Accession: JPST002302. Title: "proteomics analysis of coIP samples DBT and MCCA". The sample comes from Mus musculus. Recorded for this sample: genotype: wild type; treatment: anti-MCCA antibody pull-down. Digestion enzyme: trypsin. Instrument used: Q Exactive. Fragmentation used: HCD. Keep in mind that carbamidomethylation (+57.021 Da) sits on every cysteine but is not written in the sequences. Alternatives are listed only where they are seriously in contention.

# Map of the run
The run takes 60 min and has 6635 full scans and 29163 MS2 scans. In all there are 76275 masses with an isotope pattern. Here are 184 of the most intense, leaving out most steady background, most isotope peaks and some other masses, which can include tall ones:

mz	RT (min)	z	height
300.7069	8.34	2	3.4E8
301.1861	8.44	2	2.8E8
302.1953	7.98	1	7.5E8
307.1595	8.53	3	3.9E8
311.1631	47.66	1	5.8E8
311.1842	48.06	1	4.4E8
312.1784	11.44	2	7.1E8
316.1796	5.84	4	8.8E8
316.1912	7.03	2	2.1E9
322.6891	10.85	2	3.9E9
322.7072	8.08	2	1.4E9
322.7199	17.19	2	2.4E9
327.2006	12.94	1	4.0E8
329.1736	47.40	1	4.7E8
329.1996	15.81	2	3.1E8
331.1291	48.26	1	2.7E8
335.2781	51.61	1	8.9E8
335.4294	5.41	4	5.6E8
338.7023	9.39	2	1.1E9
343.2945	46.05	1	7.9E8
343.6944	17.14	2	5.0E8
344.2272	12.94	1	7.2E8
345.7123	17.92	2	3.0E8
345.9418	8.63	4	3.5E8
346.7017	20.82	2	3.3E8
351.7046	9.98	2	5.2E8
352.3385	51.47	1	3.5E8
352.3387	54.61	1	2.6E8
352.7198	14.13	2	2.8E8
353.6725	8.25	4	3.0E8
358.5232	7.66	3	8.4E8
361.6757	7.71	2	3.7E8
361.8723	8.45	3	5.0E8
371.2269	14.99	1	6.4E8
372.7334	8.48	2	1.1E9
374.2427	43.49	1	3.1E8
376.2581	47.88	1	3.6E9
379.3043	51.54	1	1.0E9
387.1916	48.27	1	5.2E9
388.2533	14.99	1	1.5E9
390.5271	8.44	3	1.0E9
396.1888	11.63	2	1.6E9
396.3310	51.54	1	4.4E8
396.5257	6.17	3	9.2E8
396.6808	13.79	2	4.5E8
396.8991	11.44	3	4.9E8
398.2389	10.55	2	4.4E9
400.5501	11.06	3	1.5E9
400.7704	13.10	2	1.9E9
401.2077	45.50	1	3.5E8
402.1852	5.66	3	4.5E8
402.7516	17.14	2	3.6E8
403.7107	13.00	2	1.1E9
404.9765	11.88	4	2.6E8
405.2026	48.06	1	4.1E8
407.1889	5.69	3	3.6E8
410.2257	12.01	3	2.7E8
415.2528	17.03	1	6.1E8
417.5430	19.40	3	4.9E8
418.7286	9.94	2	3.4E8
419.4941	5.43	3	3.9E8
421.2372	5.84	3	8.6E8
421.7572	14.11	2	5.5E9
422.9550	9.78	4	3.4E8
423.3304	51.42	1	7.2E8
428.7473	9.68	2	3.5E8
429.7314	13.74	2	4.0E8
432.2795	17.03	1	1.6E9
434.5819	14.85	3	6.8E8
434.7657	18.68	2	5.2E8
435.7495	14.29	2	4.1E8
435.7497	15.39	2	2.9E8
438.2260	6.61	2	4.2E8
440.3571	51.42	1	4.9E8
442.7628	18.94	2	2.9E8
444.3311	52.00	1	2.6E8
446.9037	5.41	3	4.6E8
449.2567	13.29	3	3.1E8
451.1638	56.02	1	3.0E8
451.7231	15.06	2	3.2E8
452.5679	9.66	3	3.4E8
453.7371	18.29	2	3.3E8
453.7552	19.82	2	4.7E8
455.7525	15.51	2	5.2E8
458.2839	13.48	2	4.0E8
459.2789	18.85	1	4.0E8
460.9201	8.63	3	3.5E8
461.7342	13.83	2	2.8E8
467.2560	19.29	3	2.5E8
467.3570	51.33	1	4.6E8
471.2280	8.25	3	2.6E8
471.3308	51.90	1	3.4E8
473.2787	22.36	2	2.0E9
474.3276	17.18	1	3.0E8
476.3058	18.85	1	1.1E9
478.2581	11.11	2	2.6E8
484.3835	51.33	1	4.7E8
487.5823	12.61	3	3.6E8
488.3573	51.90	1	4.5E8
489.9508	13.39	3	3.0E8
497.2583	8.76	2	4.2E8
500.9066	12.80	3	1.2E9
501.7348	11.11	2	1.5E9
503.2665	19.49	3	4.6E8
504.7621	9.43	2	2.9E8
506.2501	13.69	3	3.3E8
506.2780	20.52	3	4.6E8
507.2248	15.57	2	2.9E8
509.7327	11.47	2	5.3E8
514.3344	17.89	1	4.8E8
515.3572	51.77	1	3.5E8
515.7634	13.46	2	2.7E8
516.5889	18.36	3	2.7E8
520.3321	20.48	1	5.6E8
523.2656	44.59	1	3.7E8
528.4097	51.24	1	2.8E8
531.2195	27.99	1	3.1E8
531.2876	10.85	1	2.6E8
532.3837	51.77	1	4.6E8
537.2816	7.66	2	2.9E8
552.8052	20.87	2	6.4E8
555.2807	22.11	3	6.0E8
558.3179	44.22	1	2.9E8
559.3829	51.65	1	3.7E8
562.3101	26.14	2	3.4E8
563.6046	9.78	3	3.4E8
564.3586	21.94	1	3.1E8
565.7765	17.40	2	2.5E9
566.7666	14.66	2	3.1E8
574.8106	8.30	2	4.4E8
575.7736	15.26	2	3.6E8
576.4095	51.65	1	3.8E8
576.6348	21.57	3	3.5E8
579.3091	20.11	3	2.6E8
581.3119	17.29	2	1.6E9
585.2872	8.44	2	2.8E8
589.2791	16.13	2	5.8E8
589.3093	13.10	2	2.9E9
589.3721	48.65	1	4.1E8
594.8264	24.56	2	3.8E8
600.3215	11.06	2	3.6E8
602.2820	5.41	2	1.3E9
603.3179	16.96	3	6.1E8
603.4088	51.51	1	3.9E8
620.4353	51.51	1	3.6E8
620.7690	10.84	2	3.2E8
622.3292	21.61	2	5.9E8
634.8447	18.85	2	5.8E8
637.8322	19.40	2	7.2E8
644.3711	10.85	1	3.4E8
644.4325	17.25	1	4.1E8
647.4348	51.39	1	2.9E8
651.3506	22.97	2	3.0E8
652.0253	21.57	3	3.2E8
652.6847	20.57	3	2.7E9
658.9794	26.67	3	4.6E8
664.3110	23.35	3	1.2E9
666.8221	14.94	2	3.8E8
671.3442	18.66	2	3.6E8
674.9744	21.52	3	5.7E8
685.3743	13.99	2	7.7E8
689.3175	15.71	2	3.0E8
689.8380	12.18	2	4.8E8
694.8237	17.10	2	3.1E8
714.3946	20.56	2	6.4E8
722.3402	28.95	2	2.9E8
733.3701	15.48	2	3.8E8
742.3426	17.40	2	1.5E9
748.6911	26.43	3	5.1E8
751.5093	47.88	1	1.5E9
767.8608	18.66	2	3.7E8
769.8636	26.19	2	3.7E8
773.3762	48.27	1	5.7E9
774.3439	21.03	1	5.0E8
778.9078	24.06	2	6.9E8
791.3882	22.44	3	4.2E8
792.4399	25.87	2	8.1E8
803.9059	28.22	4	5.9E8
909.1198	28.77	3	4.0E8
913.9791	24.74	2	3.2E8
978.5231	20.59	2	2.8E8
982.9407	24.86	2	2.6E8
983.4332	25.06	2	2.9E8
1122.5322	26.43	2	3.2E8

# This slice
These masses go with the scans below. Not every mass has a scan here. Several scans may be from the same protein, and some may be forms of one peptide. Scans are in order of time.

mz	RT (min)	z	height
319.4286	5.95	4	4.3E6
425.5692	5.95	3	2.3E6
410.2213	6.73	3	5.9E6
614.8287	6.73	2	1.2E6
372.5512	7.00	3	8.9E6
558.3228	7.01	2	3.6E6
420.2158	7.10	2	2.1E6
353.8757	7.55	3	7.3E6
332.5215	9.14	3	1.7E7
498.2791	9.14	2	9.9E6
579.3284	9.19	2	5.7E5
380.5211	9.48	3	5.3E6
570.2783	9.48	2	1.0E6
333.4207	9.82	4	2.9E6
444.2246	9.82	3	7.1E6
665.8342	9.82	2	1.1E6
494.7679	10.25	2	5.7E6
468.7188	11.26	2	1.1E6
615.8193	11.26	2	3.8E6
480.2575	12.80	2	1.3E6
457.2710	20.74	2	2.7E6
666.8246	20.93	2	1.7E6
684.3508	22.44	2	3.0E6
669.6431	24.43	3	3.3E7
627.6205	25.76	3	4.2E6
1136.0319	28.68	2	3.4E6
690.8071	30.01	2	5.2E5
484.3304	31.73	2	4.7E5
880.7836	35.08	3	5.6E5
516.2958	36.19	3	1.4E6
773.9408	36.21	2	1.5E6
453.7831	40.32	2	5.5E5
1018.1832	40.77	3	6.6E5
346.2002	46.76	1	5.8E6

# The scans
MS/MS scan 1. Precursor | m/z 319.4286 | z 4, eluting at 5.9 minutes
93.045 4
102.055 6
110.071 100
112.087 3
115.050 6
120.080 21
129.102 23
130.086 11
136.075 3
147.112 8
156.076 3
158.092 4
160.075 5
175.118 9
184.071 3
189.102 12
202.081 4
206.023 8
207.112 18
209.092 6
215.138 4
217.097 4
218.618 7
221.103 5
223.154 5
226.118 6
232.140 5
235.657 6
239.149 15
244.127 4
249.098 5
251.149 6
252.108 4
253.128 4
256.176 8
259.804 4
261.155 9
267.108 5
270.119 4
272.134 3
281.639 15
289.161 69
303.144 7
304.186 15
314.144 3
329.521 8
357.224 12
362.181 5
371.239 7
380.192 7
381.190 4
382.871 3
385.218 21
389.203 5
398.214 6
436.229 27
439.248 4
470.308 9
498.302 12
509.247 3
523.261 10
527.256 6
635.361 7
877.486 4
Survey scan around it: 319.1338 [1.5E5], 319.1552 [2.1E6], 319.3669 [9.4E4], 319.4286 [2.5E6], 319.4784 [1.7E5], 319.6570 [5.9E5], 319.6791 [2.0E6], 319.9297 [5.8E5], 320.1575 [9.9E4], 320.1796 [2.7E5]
Candidate sequences: {"VREIHLEHNK": "high"}
Source protein: Asporin (Aspn, Q99MQ4)
Fragment ions: y1 +K = 147.112, y2 +N = 261.155, y3 +H = 398.214, y4 +E = 527.256, y6++ +HL = 389.203, y6+++ = 259.804, b2 +VR = 256.176, b3 +E = 385.218, b4 +I = 498.302, b5 +H = 635.361, b7 +LE = 877.486, b7++ = 439.248, y1-H2O = 129.102, y1-NH3 = 130.086, y2-NH3 = 244.127, y3-NH3 = 381.190, y4-H2O = 509.247, b2-NH3 = 239.149, b2-NH3++ = 120.080, a3 = 357.224, a4 = 470.308, int(IH-CO) = 223.154, int(EH-H2O) = 249.098, int(IH) = 251.149, int(HN) = 252.108, int(EH) = 267.108, int(EIH-H2O) = 362.181, int(EIH) = 380.192, immonium E = 102.055, immonium H = 110.071, immonium R-NH3 = 112.087

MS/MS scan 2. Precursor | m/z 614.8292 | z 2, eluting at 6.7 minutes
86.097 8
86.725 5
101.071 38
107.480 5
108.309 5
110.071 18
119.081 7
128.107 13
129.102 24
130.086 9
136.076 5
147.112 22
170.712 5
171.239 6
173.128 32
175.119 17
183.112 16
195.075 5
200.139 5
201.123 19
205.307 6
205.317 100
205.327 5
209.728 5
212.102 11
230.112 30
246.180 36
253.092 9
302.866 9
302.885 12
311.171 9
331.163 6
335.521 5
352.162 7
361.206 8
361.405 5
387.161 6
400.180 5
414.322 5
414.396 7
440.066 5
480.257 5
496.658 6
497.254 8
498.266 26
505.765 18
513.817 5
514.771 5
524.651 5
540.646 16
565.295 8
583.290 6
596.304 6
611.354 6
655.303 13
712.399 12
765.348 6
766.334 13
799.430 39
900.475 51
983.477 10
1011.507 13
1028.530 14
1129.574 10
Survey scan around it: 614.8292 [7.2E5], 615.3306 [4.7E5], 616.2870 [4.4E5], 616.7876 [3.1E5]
Candidate sequences: {"VTQTSTIHDVK": "high"}
Source protein: Trans-2,3-enoyl-CoA reductase-like (Tecrl, Q8BFZ1)
Fragment ions: y1 +K = 147.112, y2 +V = 246.180, y3 +D = 361.206, y4 +H = 498.266, y5 +I = 611.354, y6 +T = 712.399, y7 +S = 799.430, y8 +T = 900.475, y9 +Q = 1028.530, y9++ = 514.771, y10 +T = 1129.574, y10++ = 565.295, b2 +VT = 201.123, b9 = 983.477, y1-H2O = 129.102, y1-NH3 = 130.086, y4-H2O = 480.257, y9-NH3 = 1011.507, y9-H2O++ = 505.765, b2-H2O = 183.112, b3-H2O = 311.171, a2 = 173.128, int(TQ-H2O) = 212.102, int(TQ) = 230.112, int(HD) = 253.092, int(TQT) = 331.163, int(HDV) = 352.162, immonium L/I = 86.097, immonium Q = 101.071, immonium H = 110.071

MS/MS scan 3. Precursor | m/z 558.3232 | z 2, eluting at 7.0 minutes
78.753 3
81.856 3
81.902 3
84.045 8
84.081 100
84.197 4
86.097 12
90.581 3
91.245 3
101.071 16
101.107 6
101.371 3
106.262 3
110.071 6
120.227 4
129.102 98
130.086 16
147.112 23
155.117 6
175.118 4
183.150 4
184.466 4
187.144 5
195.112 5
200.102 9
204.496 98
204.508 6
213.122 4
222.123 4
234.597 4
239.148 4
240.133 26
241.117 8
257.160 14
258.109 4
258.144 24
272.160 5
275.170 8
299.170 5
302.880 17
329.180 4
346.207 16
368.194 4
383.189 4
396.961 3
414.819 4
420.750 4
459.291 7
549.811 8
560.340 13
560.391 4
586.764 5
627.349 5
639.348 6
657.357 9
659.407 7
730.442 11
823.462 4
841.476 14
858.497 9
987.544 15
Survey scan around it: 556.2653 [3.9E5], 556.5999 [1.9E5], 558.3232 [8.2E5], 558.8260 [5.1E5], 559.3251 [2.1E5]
Candidate sequences: {"KEQAVTLAQK": "high"}
Source protein: Succinate--CoA ligase [ADP-forming] subunit beta, mitochondrial (Sucla2, Q9Z2I9)
Fragment ions: y1 +K = 147.112, y2 +Q = 275.170, y3 +A = 346.207, y4 +L = 459.291, y5 +T = 560.340, y6 +V = 659.407, y7 +A = 730.442, y8 +Q = 858.497, y9 +E = 987.544, b2 +KE = 258.144, b6 = 657.357, b6++ = 329.180, b8 +LA = 841.476, y1-H2O = 129.102, y1-NH3 = 130.086, y2-H2O = 257.160, y5-NH3++ = 272.160, y8-H2O++ = 420.750, b2-H2O = 240.133, b2-NH3 = 241.117, b3-H2O = 368.194, b6-H2O = 639.348, b8-H2O = 823.462, a1 = 101.107, parent-NH3++ = 549.811, int(QAV) = 299.170, immonium E-H2O = 84.045, immonium K-NH3 = 84.081, immonium L/I = 86.097, immonium Q = 101.071

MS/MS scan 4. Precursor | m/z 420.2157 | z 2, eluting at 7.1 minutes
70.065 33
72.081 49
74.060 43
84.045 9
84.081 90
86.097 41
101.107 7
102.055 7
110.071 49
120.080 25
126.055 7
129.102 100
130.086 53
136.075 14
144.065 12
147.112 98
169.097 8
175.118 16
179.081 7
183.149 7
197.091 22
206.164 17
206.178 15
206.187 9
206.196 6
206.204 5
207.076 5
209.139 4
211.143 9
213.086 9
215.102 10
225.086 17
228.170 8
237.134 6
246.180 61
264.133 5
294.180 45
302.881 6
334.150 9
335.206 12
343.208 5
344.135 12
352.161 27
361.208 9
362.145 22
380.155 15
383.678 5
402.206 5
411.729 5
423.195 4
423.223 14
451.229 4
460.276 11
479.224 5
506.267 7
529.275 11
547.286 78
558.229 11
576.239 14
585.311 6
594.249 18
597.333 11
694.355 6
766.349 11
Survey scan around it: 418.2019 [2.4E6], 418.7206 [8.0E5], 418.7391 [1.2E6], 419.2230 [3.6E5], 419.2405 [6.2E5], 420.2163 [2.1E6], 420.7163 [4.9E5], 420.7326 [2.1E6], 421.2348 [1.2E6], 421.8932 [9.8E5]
Candidate sequences: {"[Acetyl]-EAHVDVK": "low"}
Source protein: Succinate--CoA ligase [ADP-forming] subunit beta, mitochondrial (Sucla2, Q9Z2I9) (or a close relative), if the peptide is right
Fragment ions: y1 +K = 147.112, y2 +V = 246.180, y3 +D = 361.208, y4 +V = 460.276, y5 +H = 597.333, b3 +[Acetyl]-EAH = 380.155, b4 +V = 479.224, b5 +D = 594.249, y1-H2O = 129.102, y1-NH3 = 130.086, y2-H2O = 228.170, b2-H2O = 225.086, b3-H2O = 362.145, b5-H2O = 576.239, a1 = 144.065, a2 = 215.102, a3 = 352.161, a4 = 451.229, int(AHVD) = 423.195, immonium V = 72.081, immonium E-H2O = 84.045, immonium K-NH3 = 84.081, immonium K = 101.107, immonium E = 102.055, immonium H = 110.071

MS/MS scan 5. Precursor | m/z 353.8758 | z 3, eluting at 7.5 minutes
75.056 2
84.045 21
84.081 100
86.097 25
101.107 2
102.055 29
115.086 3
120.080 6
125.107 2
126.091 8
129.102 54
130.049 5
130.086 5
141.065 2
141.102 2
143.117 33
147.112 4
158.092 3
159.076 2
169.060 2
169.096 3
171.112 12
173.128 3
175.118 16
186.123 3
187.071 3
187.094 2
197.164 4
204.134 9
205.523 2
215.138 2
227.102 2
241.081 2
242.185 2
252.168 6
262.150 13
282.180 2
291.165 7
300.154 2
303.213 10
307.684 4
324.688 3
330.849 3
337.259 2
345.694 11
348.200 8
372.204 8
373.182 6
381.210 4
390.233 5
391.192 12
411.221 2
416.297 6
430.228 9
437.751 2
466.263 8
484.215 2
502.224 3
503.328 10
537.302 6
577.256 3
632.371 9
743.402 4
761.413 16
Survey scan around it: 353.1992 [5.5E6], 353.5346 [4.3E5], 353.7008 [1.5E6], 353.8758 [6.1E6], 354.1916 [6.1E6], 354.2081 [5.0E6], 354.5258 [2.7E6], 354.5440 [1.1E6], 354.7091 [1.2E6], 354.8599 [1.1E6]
Candidate sequences: {"KGIEESLKR": "high"}
Source protein: Hydroxyacyl-coenzyme A dehydrogenase, mitochondrial (Hadh, Q61425)
Fragment ions: y1 +R = 175.118, y2 +K = 303.213, y3 +L = 416.297, y4 +S = 503.328, y4++ = 252.168, y5 +E = 632.371, y6 +E = 761.413, y6++ = 381.210, y7++ +I = 437.751, y8++ +G = 466.263, b2 +KG = 186.123, y1-NH3 = 158.092, y5-H2O++ = 307.684, y6-H2O = 743.402, y6-H2O++ = 372.204, b2-NH3 = 169.096, b3-NH3 = 282.180, b3-H2O++ = 141.102, b4-NH3 = 411.221, a1 = 101.107, parent-NH3+++ = 348.200, int(GIE) = 300.154, immonium E-H2O = 84.045, immonium K-NH3 = 84.081, immonium L/I = 86.097, immonium E = 102.055

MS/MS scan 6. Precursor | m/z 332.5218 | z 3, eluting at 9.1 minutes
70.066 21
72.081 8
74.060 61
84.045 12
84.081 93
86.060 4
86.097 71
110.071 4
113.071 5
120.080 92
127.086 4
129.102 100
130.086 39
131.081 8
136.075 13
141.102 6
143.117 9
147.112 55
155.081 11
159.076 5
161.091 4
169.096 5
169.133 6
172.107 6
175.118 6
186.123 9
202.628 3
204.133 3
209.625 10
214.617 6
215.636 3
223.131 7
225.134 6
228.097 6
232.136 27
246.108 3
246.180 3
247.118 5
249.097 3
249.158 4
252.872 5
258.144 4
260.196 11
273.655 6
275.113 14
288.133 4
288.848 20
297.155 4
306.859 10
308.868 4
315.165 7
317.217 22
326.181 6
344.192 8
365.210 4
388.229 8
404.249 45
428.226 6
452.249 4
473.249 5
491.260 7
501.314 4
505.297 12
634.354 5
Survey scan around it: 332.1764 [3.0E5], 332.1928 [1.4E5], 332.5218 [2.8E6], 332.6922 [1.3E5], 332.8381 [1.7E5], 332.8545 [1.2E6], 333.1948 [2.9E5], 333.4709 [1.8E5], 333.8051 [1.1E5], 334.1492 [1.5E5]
Candidate sequences: {"GKGTFTSGLK": "high"}
Source protein: Succinate--CoA ligase [ADP-forming] subunit beta, mitochondrial (Sucla2, Q9Z2I9)
Fragment ions: y1 +K = 147.112, y1++ = 74.060, y2 +L = 260.196, y3 +G = 317.217, y4 +S = 404.249, y4++ = 202.628, y5 +T = 505.297, b2 +GK = 186.123, b4 +GT = 344.192, b5 +F = 491.260, y1-H2O = 129.102, y1-NH3 = 130.086, y6-H2O = 634.354, b2-NH3 = 169.096, b3-H2O = 225.134, b3-H2O++ = 113.071, b4-H2O = 326.181, b5-H2O = 473.249, int(GT-CO) = 131.081, int(GT) = 159.076, int(TSG-H2O) = 228.097, int(TSG) = 246.108, int(SGL) = 258.144, immonium K-NH3 = 84.081, immonium L/I = 86.097, immonium F = 120.080

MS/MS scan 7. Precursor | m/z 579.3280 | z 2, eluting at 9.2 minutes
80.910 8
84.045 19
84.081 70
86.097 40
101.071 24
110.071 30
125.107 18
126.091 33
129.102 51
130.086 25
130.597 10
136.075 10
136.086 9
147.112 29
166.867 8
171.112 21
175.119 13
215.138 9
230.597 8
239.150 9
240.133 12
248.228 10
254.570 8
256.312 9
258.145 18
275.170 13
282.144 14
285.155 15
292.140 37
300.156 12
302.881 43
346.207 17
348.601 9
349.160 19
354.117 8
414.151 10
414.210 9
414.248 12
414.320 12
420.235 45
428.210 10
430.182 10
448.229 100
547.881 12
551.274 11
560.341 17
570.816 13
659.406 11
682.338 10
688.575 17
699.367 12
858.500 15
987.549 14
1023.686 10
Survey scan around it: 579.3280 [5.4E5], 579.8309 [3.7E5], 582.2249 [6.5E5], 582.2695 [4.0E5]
Against scan 3, the neutral mass is about 42.01 Da heavier. Shared peaks include that scan's y1, y2, y3, y5, y6, y8 and y9. Moved by the same mass: scan 3's b2 to 300.156, b6 to 699.367.
Candidate sequences: {"[Acetyl]-KEQAVTLAQK": "fairly high"}
Source protein: Succinate--CoA ligase [ADP-forming] subunit beta, mitochondrial (Sucla2, Q9Z2I9)
Fragment ions: y1 +K = 147.112, y2 +Q = 275.170, y3 +A = 346.207, y5 +TL = 560.341, y6 +V = 659.406, y8 +QA = 858.500, y9 +E = 987.549, b1 +[Acetyl]-K = 171.112, b2 +E = 300.156, b3 +Q = 428.210, b6 +AVT = 699.367, y1-H2O = 129.102, y1-NH3 = 130.086, y2-NH3 = 258.145, b2-H2O = 282.144, b6-NH3 = 682.338, parent-NH3++ = 570.816, immonium E-H2O = 84.045, immonium K-NH3 = 84.081, immonium L/I = 86.097, immonium Q = 101.071

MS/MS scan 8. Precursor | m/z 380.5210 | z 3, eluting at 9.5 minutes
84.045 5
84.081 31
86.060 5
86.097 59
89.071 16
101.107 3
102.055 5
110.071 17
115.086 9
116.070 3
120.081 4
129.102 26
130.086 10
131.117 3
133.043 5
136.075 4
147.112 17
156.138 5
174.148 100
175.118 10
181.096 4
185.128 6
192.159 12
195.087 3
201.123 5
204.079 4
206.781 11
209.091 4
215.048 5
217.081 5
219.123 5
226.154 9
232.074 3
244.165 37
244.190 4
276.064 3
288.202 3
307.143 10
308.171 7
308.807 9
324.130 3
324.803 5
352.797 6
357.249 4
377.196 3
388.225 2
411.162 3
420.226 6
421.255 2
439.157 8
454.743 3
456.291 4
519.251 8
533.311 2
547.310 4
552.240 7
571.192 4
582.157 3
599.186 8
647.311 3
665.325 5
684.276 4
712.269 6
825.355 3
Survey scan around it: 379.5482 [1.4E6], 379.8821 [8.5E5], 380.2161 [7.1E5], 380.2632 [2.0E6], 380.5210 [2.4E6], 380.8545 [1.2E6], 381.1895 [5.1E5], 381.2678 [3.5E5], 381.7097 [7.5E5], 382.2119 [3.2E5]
Candidate sequences: {"ACDEGHIIPK": "fairly high"}
Source protein: Isovaleryl-CoA dehydrogenase, mitochondrial (Ivd, Q9JHI5)
Fragment ions: y1 +K = 147.112, y2 +P = 244.165, y3 +I = 357.249, y8++ = 454.743, b2 +AC = 232.074, y1-H2O = 129.102, y1-NH3 = 130.086, y2-H2O = 226.154, y7-H2O++ = 388.225, a2 = 204.079, int(GHI) = 308.171, int(EGH) = 324.130, int(GHII) = 421.255, int(DEGH) = 439.157, immonium E-H2O = 84.045, immonium K-NH3 = 84.081, immonium L/I = 86.097, immonium K = 101.107, immonium E = 102.055, immonium H = 110.071, immonium C(cam) = 133.043

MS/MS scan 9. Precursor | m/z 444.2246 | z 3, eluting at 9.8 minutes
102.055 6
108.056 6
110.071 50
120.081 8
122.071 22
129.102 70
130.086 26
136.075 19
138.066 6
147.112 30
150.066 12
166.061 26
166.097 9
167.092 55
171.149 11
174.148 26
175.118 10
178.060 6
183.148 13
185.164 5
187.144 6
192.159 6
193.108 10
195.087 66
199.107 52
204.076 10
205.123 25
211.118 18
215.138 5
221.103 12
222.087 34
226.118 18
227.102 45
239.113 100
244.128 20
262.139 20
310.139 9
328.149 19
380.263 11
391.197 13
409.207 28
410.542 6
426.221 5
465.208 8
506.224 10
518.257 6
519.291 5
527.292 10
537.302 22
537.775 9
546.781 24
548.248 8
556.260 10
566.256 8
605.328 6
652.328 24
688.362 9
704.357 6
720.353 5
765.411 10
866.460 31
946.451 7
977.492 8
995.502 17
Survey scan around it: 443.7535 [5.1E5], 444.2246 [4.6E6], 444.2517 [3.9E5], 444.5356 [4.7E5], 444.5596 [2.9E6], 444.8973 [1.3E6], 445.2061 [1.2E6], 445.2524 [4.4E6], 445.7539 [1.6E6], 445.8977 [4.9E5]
Candidate sequences: {"THPETLDKFDK": "high"}
Source protein: Myoglobin (Mb, P04247)
Fragment ions: y1 +K = 147.112, y2 +D = 262.139, y3 +F = 409.207, y4 +K = 537.302, y5 +D = 652.328, y6 +L = 765.411, y7 +T = 866.460, y8 +E = 995.502, y9++ +P = 546.781, y10+++ +H = 410.542, b2 +TH = 239.113, b4 +PE = 465.208, b5 +T = 566.256, y1-H2O = 129.102, y1-NH3 = 130.086, y2-H2O = 244.128, y3-H2O = 391.197, y4-H2O = 519.291, y8-H2O = 977.492, y9-H2O++ = 537.775, b2-H2O = 221.103, b5-H2O = 548.248, a2 = 211.118, int(TL-CO) = 187.144, int(PE-CO) = 199.107, int(TL) = 215.138, int(PE) = 227.102, int(PET-H2O) = 310.139, int(PET) = 328.149, int(DKFD) = 506.224, int(PETLD) = 556.260, immonium E = 102.055, immonium H = 110.071, immonium F = 120.081

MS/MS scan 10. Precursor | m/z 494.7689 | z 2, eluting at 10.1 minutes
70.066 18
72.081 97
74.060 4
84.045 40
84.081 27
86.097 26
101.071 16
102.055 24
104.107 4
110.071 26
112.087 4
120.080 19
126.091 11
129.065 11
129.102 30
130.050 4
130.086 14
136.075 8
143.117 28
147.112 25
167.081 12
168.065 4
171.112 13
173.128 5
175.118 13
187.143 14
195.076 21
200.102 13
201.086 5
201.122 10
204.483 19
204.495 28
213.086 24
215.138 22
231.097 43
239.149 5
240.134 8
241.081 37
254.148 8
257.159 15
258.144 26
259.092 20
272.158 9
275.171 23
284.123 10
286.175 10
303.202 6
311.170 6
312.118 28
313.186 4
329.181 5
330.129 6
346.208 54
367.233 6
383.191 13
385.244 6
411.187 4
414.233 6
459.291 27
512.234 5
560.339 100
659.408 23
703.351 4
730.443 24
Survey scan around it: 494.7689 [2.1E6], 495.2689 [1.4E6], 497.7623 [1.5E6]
Compared with scan 3, this peptide measures about 127.11 Da lighter. Recurring here: that scan's y1, y2, y3, y4, y5, y6 and y7.
Candidate sequences: {"EQ[Deamidated]AVTLAQK": "high"}
Source protein: Succinate--CoA ligase [ADP-forming] subunit beta, mitochondrial (Sucla2, Q9Z2I9)
Fragment ions: y1 +K = 147.112, y2 +Q = 275.171, y3 +A = 346.208, y4 +L = 459.291, y5 +T = 560.339, y6 +V = 659.408, y7 +A = 730.443, b2 +EQ[Deamidated] = 259.092, b3 +A = 330.129, y1-H2O = 129.102, y1-NH3 = 130.086, y2-H2O = 257.159, y2-NH3 = 258.144, y3-NH3 = 329.181, y5-NH3++ = 272.158, b2-H2O = 241.081, b3-H2O = 312.118, b4-H2O = 411.187, b5-H2O = 512.234, a1 = 102.055, a2 = 231.097, int(AV-CO) = 143.117, int(AV) = 171.112, int(VT-CO) = 173.128, int(TL-CO) = 187.143, int(AQ) = 200.102, int(Q[Deamidated]A) = 201.086, int(VT) = 201.122, int(TL) = 215.138, int(TLA) = 286.175, int(LAQ) = 313.186, int(AVTL) = 385.244, int(TLAQ) = 414.233, immonium V = 72.081, immonium T = 74.060, immonium E-H2O = 84.045, immonium K-NH3 = 84.081, immonium L/I = 86.097, immonium Q = 101.071

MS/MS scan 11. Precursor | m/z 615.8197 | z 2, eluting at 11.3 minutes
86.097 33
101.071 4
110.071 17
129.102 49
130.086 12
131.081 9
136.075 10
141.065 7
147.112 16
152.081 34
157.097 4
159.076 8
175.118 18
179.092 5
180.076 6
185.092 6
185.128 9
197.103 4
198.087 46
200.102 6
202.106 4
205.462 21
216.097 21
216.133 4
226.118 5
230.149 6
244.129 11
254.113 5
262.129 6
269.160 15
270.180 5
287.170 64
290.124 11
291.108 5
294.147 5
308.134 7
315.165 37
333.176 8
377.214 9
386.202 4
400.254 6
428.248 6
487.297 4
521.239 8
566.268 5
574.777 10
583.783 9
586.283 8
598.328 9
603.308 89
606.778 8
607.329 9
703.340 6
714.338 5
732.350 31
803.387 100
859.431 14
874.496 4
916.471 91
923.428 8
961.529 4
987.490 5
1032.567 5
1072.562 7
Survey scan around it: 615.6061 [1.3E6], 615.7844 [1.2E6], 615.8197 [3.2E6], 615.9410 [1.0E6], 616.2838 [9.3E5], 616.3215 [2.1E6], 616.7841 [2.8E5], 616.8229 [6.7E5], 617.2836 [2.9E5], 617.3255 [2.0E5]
Candidate sequences: {"ASGVIAEPETTR": "high"}
Source protein: Protein phosphatase Mn(2+)-dependent 1K (Ppm1k, Q8BXN7)
Fragment ions: y1 +R = 175.118, y3 +TT = 377.214, y5 +PE = 603.308, y6 +E = 732.350, y7 +A = 803.387, y8 +I = 916.471, y10 +GV = 1072.562, b2 +AS = 159.076, b3 +G = 216.097, b4 +V = 315.165, b5 +I = 428.248, y5-NH3 = 586.283, y6-H2O = 714.338, b2-H2O = 141.065, b3-H2O = 198.087, a2 = 131.081, a4 = 287.170, a5 = 400.254, int(GV-CO) = 129.102, int(GV) = 157.097, int(IA) = 185.128, int(SGV-H2O) = 226.118, int(SGV) = 244.129, int(GVI) = 270.180, immonium L/I = 86.097

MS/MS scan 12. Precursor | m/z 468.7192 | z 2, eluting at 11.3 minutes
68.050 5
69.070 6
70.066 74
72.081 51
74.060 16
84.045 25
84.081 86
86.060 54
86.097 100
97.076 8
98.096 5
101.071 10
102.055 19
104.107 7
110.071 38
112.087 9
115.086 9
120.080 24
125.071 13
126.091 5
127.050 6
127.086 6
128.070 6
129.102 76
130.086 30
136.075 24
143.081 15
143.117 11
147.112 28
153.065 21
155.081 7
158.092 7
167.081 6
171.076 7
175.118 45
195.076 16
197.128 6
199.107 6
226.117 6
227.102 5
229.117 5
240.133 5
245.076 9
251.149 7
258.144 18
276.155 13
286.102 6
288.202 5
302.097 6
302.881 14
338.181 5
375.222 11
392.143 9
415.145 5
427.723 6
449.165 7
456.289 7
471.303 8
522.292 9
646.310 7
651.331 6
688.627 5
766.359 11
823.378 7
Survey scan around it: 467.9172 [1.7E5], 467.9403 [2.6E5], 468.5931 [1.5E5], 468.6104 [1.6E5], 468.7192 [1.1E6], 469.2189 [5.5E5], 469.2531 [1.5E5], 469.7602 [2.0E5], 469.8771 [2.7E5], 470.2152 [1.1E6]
Candidate sequences: {"[Acetyl]-AGDEFVEK": "fairly high"}
Source protein: Hydroxyacyl-coenzyme A dehydrogenase, mitochondrial (Hadh, Q61425)
Fragment ions: y1 +K = 147.112, y2 +E = 276.155, y3 +V = 375.222, y4 +F = 522.292, y5 +E = 651.331, y6 +D = 766.359, y7 +G = 823.378, b2 +[Acetyl]-AG = 171.076, b3 +D = 286.102, b4 +E = 415.145, y1-H2O = 129.102, y1-NH3 = 130.086, y2-H2O = 258.144, b2-H2O = 153.065, a1 = 86.060, a2 = 143.081, int(GDE) = 302.097, int(DEF) = 392.143, int(GDEF) = 449.165, immonium V = 72.081, immonium E-H2O = 84.045, immonium K-NH3 = 84.081, immonium E = 102.055, immonium F = 120.080

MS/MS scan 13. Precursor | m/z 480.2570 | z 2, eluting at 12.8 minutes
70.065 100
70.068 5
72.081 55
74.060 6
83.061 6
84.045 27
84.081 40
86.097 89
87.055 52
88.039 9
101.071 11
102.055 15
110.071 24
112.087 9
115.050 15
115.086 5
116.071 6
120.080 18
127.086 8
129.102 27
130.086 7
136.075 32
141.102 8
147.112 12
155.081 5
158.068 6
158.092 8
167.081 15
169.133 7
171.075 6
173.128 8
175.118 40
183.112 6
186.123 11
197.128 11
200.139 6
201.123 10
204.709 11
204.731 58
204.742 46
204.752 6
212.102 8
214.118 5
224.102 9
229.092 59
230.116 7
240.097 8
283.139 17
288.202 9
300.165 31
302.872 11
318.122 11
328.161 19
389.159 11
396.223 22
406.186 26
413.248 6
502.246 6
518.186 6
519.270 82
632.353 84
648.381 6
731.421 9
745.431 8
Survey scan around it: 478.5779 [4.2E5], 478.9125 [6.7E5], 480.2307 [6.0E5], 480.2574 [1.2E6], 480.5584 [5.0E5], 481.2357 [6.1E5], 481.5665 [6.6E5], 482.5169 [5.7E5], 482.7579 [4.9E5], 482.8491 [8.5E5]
Candidate sequences: {"GGNVILACR": "high"}
Source protein: Retinol dehydrogenase 13 (Rdh13, Q8CEE7)
Fragment ions: y1 +R = 175.118, y3 +AC = 406.186, y4 +L = 519.270, y5 +I = 632.353, y6 +V = 731.421, b2 +GG = 115.050, b3 +N = 229.092, b4 +V = 328.161, y1-NH3 = 158.092, y2-NH3 = 318.122, y3-NH3 = 389.159, y4-NH3 = 502.246, a2 = 87.055, a4 = 300.165, int(NV-CO) = 186.123, int(NV) = 214.118, immonium V = 72.081, immonium L/I = 86.097, immonium R-NH3 = 112.087

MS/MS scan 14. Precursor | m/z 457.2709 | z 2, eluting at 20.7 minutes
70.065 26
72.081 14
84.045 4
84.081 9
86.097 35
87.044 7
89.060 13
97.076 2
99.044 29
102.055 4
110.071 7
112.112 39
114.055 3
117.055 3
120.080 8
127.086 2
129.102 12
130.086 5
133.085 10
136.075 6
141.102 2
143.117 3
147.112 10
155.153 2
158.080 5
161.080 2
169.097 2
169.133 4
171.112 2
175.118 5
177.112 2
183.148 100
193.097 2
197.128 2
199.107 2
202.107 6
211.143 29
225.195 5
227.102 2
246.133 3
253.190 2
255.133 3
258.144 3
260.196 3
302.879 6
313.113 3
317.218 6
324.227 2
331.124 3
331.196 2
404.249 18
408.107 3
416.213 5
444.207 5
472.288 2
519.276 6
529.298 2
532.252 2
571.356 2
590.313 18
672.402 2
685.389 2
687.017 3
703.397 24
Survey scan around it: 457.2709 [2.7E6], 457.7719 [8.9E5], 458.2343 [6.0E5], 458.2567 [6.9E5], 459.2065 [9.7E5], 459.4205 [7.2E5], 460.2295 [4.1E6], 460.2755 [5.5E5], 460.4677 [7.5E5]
Candidate sequences: {"[Delta:H(2)C(2)]-ALIADSGLK": "fairly high"}
Source protein: Succinate--CoA ligase [ADP-forming] subunit beta, mitochondrial (Sucla2, Q9Z2I9)
Fragment ions: y1 +K = 147.112, y2 +L = 260.196, y3 +G = 317.218, y4 +S = 404.249, y5 +D = 519.276, y6 +A = 590.313, y7 +I = 703.397, b2 +[Delta:H(2)C(2)]-AL = 211.143, b3 +I = 324.227, y1-H2O = 129.102, y1-NH3 = 130.086, y7-H2O = 685.389, a1 = 70.065, a2 = 183.148, int(GL-CO) = 143.117, int(GL) = 171.112, int(SGL) = 258.144, int(ADSG) = 331.124, immonium K-NH3 = 84.081, immonium L/I = 86.097

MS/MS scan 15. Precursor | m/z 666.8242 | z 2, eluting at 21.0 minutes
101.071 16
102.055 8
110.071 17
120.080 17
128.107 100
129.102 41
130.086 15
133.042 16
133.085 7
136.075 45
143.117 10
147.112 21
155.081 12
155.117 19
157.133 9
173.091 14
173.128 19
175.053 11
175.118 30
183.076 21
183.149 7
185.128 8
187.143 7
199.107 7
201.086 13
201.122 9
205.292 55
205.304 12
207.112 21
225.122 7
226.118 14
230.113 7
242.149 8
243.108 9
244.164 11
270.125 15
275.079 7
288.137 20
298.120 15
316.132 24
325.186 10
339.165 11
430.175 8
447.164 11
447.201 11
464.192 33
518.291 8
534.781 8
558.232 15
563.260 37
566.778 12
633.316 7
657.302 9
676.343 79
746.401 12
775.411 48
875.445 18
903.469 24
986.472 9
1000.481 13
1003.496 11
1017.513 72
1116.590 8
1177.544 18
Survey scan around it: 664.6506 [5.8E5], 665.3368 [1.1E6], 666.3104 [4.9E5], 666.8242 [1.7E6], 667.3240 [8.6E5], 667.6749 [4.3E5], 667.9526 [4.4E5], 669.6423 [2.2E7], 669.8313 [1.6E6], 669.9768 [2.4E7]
Candidate sequences: {"[Acetyl]-ICNQVLVCER": "fairly high"}
Source protein: Succinate--CoA ligase [ADP-forming] subunit beta, mitochondrial (Sucla2, Q9Z2I9)
Fragment ions: y1 +R = 175.118, y3 +CE = 464.192, y4 +V = 563.260, y5 +L = 676.343, y6 +V = 775.411, y7 +Q = 903.469, y8 +N = 1017.513, y9 +C = 1177.544, b2 +[Acetyl]-IC = 316.132, b3 +N = 430.175, b4 +Q = 558.232, b5 +V = 657.302, y3-NH3 = 447.164, y8-NH3 = 1000.481, b2-H2O = 298.120, a1 = 128.107, a2 = 288.137, int(NQ) = 243.108, int(CN) = 275.079, immonium Q = 101.071, immonium E = 102.055, immonium C(cam) = 133.042

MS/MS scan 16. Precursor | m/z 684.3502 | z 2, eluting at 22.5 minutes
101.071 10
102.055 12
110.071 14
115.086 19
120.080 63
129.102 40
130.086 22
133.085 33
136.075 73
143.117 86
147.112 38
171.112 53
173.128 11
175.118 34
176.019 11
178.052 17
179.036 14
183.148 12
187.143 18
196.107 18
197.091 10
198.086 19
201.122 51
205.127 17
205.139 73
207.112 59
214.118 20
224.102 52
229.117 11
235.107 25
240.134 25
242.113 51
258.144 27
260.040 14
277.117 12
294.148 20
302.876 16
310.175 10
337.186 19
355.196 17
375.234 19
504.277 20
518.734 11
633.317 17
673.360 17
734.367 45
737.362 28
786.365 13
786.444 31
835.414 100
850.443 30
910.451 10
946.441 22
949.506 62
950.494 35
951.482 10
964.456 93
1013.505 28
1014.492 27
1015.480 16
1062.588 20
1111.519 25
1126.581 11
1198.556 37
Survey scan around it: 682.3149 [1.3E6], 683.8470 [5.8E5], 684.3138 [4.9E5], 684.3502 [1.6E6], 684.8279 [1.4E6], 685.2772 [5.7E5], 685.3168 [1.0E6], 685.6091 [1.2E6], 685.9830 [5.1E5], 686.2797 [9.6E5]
Candidate sequences: {"[Delta:H(2)C(2)]-NTLYLQM[Oxidation]SSLR": "medium"}
Source protein: Ig heavy chain V region 5-76 (P18529), if the peptide is right
Fragment ions: y1 +R = 175.118, y3 +SL = 375.234, y6 +QM[Oxidation]S = 737.362, y7 +L = 850.443, y8 +Y = 1013.505, y9 +L = 1126.581, b2 +[Delta:H(2)C(2)]-NT = 242.113, b3 +L = 355.196, y6-CH4SO = 673.360, y7-CH4SO = 786.444, y8-CH4SO = 949.506, y9-CH4SO = 1062.588, b2-H2O = 224.102, b3-H2O = 337.186, a2 = 214.118, immonium Q = 101.071, immonium Y = 136.075

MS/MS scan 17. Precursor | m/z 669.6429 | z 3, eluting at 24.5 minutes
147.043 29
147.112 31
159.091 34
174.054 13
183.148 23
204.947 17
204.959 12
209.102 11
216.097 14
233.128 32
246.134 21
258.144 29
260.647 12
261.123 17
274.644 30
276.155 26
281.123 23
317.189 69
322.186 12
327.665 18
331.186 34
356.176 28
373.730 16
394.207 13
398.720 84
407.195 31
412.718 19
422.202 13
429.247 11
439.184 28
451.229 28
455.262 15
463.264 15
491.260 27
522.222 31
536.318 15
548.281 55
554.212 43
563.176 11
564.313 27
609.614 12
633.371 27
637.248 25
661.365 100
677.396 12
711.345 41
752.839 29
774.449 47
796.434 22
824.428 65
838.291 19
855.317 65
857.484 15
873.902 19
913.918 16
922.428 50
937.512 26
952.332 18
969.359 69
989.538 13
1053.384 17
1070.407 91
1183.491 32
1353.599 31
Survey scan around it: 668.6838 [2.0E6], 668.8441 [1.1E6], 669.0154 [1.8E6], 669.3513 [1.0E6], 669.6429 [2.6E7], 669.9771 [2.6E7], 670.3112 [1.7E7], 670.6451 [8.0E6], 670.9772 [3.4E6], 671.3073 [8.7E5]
Candidate sequences: unknown

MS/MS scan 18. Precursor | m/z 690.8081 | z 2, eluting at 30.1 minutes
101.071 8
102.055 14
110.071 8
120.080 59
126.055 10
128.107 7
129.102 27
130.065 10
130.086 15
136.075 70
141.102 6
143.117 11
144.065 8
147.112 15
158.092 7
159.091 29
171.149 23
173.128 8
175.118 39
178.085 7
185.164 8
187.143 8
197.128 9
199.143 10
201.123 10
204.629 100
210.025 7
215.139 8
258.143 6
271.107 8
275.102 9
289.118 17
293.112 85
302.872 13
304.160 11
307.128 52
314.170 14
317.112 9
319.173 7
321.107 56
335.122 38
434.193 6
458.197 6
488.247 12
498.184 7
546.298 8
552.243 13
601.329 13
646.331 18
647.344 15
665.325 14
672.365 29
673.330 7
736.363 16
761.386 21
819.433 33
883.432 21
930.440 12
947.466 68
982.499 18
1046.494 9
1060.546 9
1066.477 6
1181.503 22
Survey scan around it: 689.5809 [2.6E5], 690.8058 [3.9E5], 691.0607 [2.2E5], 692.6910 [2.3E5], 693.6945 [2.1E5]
Candidate sequences: {"[Acetyl]-EYYFAITM[Oxidation]ER": "fairly high"}
Source protein: Succinate--CoA ligase [ADP-forming] subunit beta, mitochondrial (Sucla2, Q9Z2I9)
Fragment ions: y1 +R = 175.118, y2 +E = 304.160, y4 +TM[Oxidation] = 552.243, y5 +I = 665.325, y6 +A = 736.363, y7 +F = 883.432, y8 +Y = 1046.494, b2 +[Acetyl]-EY = 335.122, b3 +Y = 498.184, y1-NH3 = 158.092, y4-CH4SO = 488.247, y5-CH4SO = 601.329, y6-CH4SO = 672.365, y7-CH4SO = 819.433, y8-CH4SO = 982.499, b2-H2O = 317.112, a1 = 144.065, a2 = 307.128, immonium E = 102.055, immonium F = 120.080, immonium Y = 136.075

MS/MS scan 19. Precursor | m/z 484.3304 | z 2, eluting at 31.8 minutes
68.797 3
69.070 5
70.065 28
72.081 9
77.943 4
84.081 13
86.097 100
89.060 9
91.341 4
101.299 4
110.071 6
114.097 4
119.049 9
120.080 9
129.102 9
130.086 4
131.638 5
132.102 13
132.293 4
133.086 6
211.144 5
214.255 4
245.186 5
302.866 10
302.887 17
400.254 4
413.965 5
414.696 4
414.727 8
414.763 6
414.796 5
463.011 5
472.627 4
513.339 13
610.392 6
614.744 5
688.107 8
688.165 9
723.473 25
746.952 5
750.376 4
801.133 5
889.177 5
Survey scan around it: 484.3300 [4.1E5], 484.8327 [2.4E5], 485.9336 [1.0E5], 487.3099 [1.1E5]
Candidate sequences: {"KSAIIPLIL": "high"}
Source protein: Trans-2,3-enoyl-CoA reductase-like (Tecrl, Q8BFZ1)
Fragment ions: y1 +L = 132.102, y2 +I = 245.186, b4 = 400.254, b5 +I = 513.339, b6 +P = 610.392, b7 +L = 723.473, int(IP) = 211.144, immonium P = 70.065, immonium K-NH3 = 84.081, immonium L/I = 86.097

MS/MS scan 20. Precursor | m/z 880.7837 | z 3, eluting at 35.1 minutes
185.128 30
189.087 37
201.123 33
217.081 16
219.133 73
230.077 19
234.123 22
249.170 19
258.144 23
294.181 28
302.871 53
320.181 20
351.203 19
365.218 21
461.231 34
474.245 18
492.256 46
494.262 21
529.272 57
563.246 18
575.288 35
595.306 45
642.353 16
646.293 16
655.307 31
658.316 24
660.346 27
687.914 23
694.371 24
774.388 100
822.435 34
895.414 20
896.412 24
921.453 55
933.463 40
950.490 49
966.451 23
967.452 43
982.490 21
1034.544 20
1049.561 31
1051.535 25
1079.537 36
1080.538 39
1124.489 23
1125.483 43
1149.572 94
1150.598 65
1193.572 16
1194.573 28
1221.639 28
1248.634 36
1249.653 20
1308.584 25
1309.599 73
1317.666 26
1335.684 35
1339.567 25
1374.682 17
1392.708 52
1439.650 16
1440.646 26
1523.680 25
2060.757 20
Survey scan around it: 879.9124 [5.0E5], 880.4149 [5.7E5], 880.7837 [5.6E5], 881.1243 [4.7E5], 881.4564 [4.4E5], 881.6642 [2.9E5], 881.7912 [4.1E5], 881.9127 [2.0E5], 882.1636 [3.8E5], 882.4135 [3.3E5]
Candidate sequences: {"[Delta:H(2)C(2)]-LHGGTPANFLDVGGGATVQQVTEAFK": "medium"}
Source protein: Succinate--CoA ligase [ADP-forming] subunit beta, mitochondrial (Sucla2, Q9Z2I9), if the peptide is right
Fragment ions: y2 +FK = 294.181, y3 +A = 365.218, y4 +E = 494.262, y5 +T = 595.306, y6 +V = 694.371, y7 +Q = 822.435, y8 +Q = 950.490, y9 +V = 1049.561, y10 +T = 1150.598, y11 +A = 1221.639, y13 +GG = 1335.684, y14 +G = 1392.708, b5 = 492.256, b7 +PA = 660.346, b8 +N = 774.388, b9 +F = 921.453, b9++ = 461.231, b10 +L = 1034.544, b11 +D = 1149.572, b11++ = 575.288, b12 +V = 1248.634, y8-NH3 = 933.463, y13-H2O = 1317.666, y14-H2O = 1374.682, y19-NH3++ = 982.490, b5-H2O = 474.245, a2 = 249.170, int(TV) = 201.123, int(PANFLD) = 658.316

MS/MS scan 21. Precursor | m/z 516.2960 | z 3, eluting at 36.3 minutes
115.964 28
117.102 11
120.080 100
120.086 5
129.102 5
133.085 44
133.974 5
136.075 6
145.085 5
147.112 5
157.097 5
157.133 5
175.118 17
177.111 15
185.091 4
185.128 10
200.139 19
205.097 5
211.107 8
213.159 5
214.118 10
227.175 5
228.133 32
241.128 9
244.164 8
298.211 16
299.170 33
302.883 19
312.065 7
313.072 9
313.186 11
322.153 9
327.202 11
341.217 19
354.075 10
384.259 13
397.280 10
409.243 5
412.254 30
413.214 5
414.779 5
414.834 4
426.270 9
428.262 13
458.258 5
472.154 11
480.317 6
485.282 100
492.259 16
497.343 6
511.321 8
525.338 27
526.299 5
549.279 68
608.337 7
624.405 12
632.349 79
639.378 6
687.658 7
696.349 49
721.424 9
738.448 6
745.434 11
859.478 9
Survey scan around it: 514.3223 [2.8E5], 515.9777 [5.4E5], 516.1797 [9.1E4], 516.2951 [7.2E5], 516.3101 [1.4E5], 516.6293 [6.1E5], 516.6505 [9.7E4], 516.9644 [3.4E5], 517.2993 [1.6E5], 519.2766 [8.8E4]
Candidate sequences: {"VQAILVNIFGGIM[Oxidation]R": "high"}
Source protein: Succinate--CoA ligase [ADP-forming] subunit beta, mitochondrial (Sucla2, Q9Z2I9)
Fragment ions: y1 +R = 175.118, y2 +M[Oxidation] = 322.153, y4 +GI = 492.259, y5 +G = 549.279, y6 +F = 696.349, b2 +VQ = 228.133, b3 +A = 299.170, b4 +I = 412.254, b5 +L = 525.338, b6 +V = 624.405, b7 +N = 738.448, y4-CH4SO = 428.262, y5-CH4SO = 485.282, y6-CH4SO = 632.349, y7-CH4SO = 745.434, y8-CH4SO = 859.478, b2-NH3 = 211.107, b7-NH3 = 721.424, a2 = 200.139, a4 = 384.259, a5 = 497.343, int(AI-CO) = 157.133, int(AI) = 185.128, int(FG) = 205.097, int(LV) = 213.159, int(VN) = 214.118, int(IL) = 227.175, int(AIL) = 298.211, int(QAI) = 313.186, int(LVN) = 327.202, int(AILV) = 397.280, int(QAIL) = 426.270, immonium F = 120.080

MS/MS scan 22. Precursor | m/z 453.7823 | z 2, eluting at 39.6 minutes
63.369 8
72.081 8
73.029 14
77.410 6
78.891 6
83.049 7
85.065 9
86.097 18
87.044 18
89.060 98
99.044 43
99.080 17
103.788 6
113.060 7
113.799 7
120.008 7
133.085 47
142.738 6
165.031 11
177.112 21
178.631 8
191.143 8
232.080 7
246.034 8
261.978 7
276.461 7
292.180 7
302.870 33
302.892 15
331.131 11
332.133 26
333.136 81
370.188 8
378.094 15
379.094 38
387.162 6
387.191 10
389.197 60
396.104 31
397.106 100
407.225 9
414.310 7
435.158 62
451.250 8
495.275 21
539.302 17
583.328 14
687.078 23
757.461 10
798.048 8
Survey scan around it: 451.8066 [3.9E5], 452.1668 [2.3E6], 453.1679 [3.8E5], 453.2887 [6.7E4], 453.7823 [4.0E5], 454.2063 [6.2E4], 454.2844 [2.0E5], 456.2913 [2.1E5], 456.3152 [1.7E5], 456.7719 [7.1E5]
Candidate sequences: unidentified

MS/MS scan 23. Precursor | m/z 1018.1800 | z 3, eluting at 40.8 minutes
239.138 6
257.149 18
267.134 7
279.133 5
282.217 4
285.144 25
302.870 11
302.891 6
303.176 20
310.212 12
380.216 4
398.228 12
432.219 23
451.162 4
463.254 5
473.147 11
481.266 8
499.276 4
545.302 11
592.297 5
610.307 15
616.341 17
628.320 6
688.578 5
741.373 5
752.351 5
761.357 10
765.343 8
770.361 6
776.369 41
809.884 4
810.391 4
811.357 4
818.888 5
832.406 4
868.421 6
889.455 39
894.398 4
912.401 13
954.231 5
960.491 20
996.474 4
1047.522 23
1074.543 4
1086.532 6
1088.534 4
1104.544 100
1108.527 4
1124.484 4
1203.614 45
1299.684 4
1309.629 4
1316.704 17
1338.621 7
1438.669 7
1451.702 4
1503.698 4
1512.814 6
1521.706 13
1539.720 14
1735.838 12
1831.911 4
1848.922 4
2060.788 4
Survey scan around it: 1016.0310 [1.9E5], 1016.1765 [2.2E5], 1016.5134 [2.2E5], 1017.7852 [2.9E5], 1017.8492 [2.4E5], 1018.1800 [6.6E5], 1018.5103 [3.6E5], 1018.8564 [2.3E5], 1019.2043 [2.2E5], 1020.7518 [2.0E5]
Candidate sequences: {"AELNEFLTRELAEDGYSGVEVRVTPTR as its M+1 isotope": "low", "AELN[Deamidated]EFLTRELAEDGYSGVEVRVTPTR": "very low"}
The extra dalton could be deamidation or an isotope peak.
Source protein: Small ribosomal subunit protein uS3 (Rps3, P62908), if the peptide is right
Fragment ions under the best match: y16 = 1735.838, y16++ = 868.421, y17 +L = 1848.922, b9 = 1074.543, y17-NH3 = 1831.911

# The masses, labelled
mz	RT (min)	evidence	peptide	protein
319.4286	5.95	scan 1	VREIHLEHNK	Aspn
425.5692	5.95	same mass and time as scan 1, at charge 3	VREIHLEHNK	Aspn
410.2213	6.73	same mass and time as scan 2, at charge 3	VTQTSTIHDVK	Tecrl
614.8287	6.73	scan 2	VTQTSTIHDVK	Tecrl
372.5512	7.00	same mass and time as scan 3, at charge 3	KEQAVTLAQK	Sucla2
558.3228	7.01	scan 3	KEQAVTLAQK	Sucla2
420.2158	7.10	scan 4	[Acetyl]-EAHVDVK (uncertain)	Sucla2 (or a close relative), if the peptide is right
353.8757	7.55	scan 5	KGIEESLKR	Hadh
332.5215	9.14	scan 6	GKGTFTSGLK	Sucla2
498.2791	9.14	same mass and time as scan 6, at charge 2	GKGTFTSGLK	Sucla2
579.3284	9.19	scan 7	[Acetyl]-KEQAVTLAQK	Sucla2
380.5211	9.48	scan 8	ACDEGHIIPK	Ivd
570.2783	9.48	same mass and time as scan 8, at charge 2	ACDEGHIIPK	Ivd
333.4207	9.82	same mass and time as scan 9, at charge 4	THPETLDKFDK	Mb
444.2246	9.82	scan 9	THPETLDKFDK	Mb
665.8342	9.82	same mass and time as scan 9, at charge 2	THPETLDKFDK	Mb
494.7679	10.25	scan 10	EQ[Deamidated]AVTLAQK	Sucla2
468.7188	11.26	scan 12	[Acetyl]-AGDEFVEK	Hadh
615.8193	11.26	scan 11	ASGVIAEPETTR	Ppm1k
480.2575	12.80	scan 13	GGNVILACR	Rdh13
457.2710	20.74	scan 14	[Delta:H(2)C(2)]-ALIADSGLK	Sucla2
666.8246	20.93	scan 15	[Acetyl]-ICNQVLVCER	Sucla2
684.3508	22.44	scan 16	[Delta:H(2)C(2)]-NTLYLQM[Oxidation]SSLR (uncertain)	Ig heavy chain V region 5-76 (P18529), if the peptide is right
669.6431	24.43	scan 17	no label	-
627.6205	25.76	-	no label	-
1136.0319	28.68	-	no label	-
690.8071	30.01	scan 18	[Acetyl]-EYYFAITM[Oxidation]ER	Sucla2
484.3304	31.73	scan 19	KSAIIPLIL	Tecrl
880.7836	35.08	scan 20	[Delta:H(2)C(2)]-LHGGTPANFLDVGGGATVQQVTEAFK (uncertain)	Sucla2, if the peptide is right
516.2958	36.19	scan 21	VQAILVNIFGGIM[Oxidation]R	Sucla2
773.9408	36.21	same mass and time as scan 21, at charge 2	VQAILVNIFGGIM[Oxidation]R	Sucla2
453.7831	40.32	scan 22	no label	-
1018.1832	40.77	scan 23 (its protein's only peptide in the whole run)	AELNEFLTRELAEDGYSGVEVRVTPTR as its M+1 isotope (uncertain)	Rps3, if the peptide is right (rests on one peptide)
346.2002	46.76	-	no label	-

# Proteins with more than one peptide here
- Scans 2 and 19: 2 peptides of Trans-2,3-enoyl-CoA reductase-like (Tecrl, Q8BFZ1). These scans cover residues 77-87 and 353-361 of its 361 residues.
- Scans 3, 6, 7, 10, 14, 15, 18 and 21: 7 peptides of Succinate--CoA ligase [ADP-forming] subunit beta, mitochondrial (Sucla2, Q9Z2I9). These scans cover residues 107-116, 151-160, 166-175, 216-225, 370-383 and 418-426 of its 463 residues. Scans 4 and 20 may belong here too.
- Scans 5 and 12: 2 peptides of Hydroxyacyl-coenzyme A dehydrogenase, mitochondrial (Hadh, Q61425). These scans cover residues 68-76 and 88-95 of its 314 residues.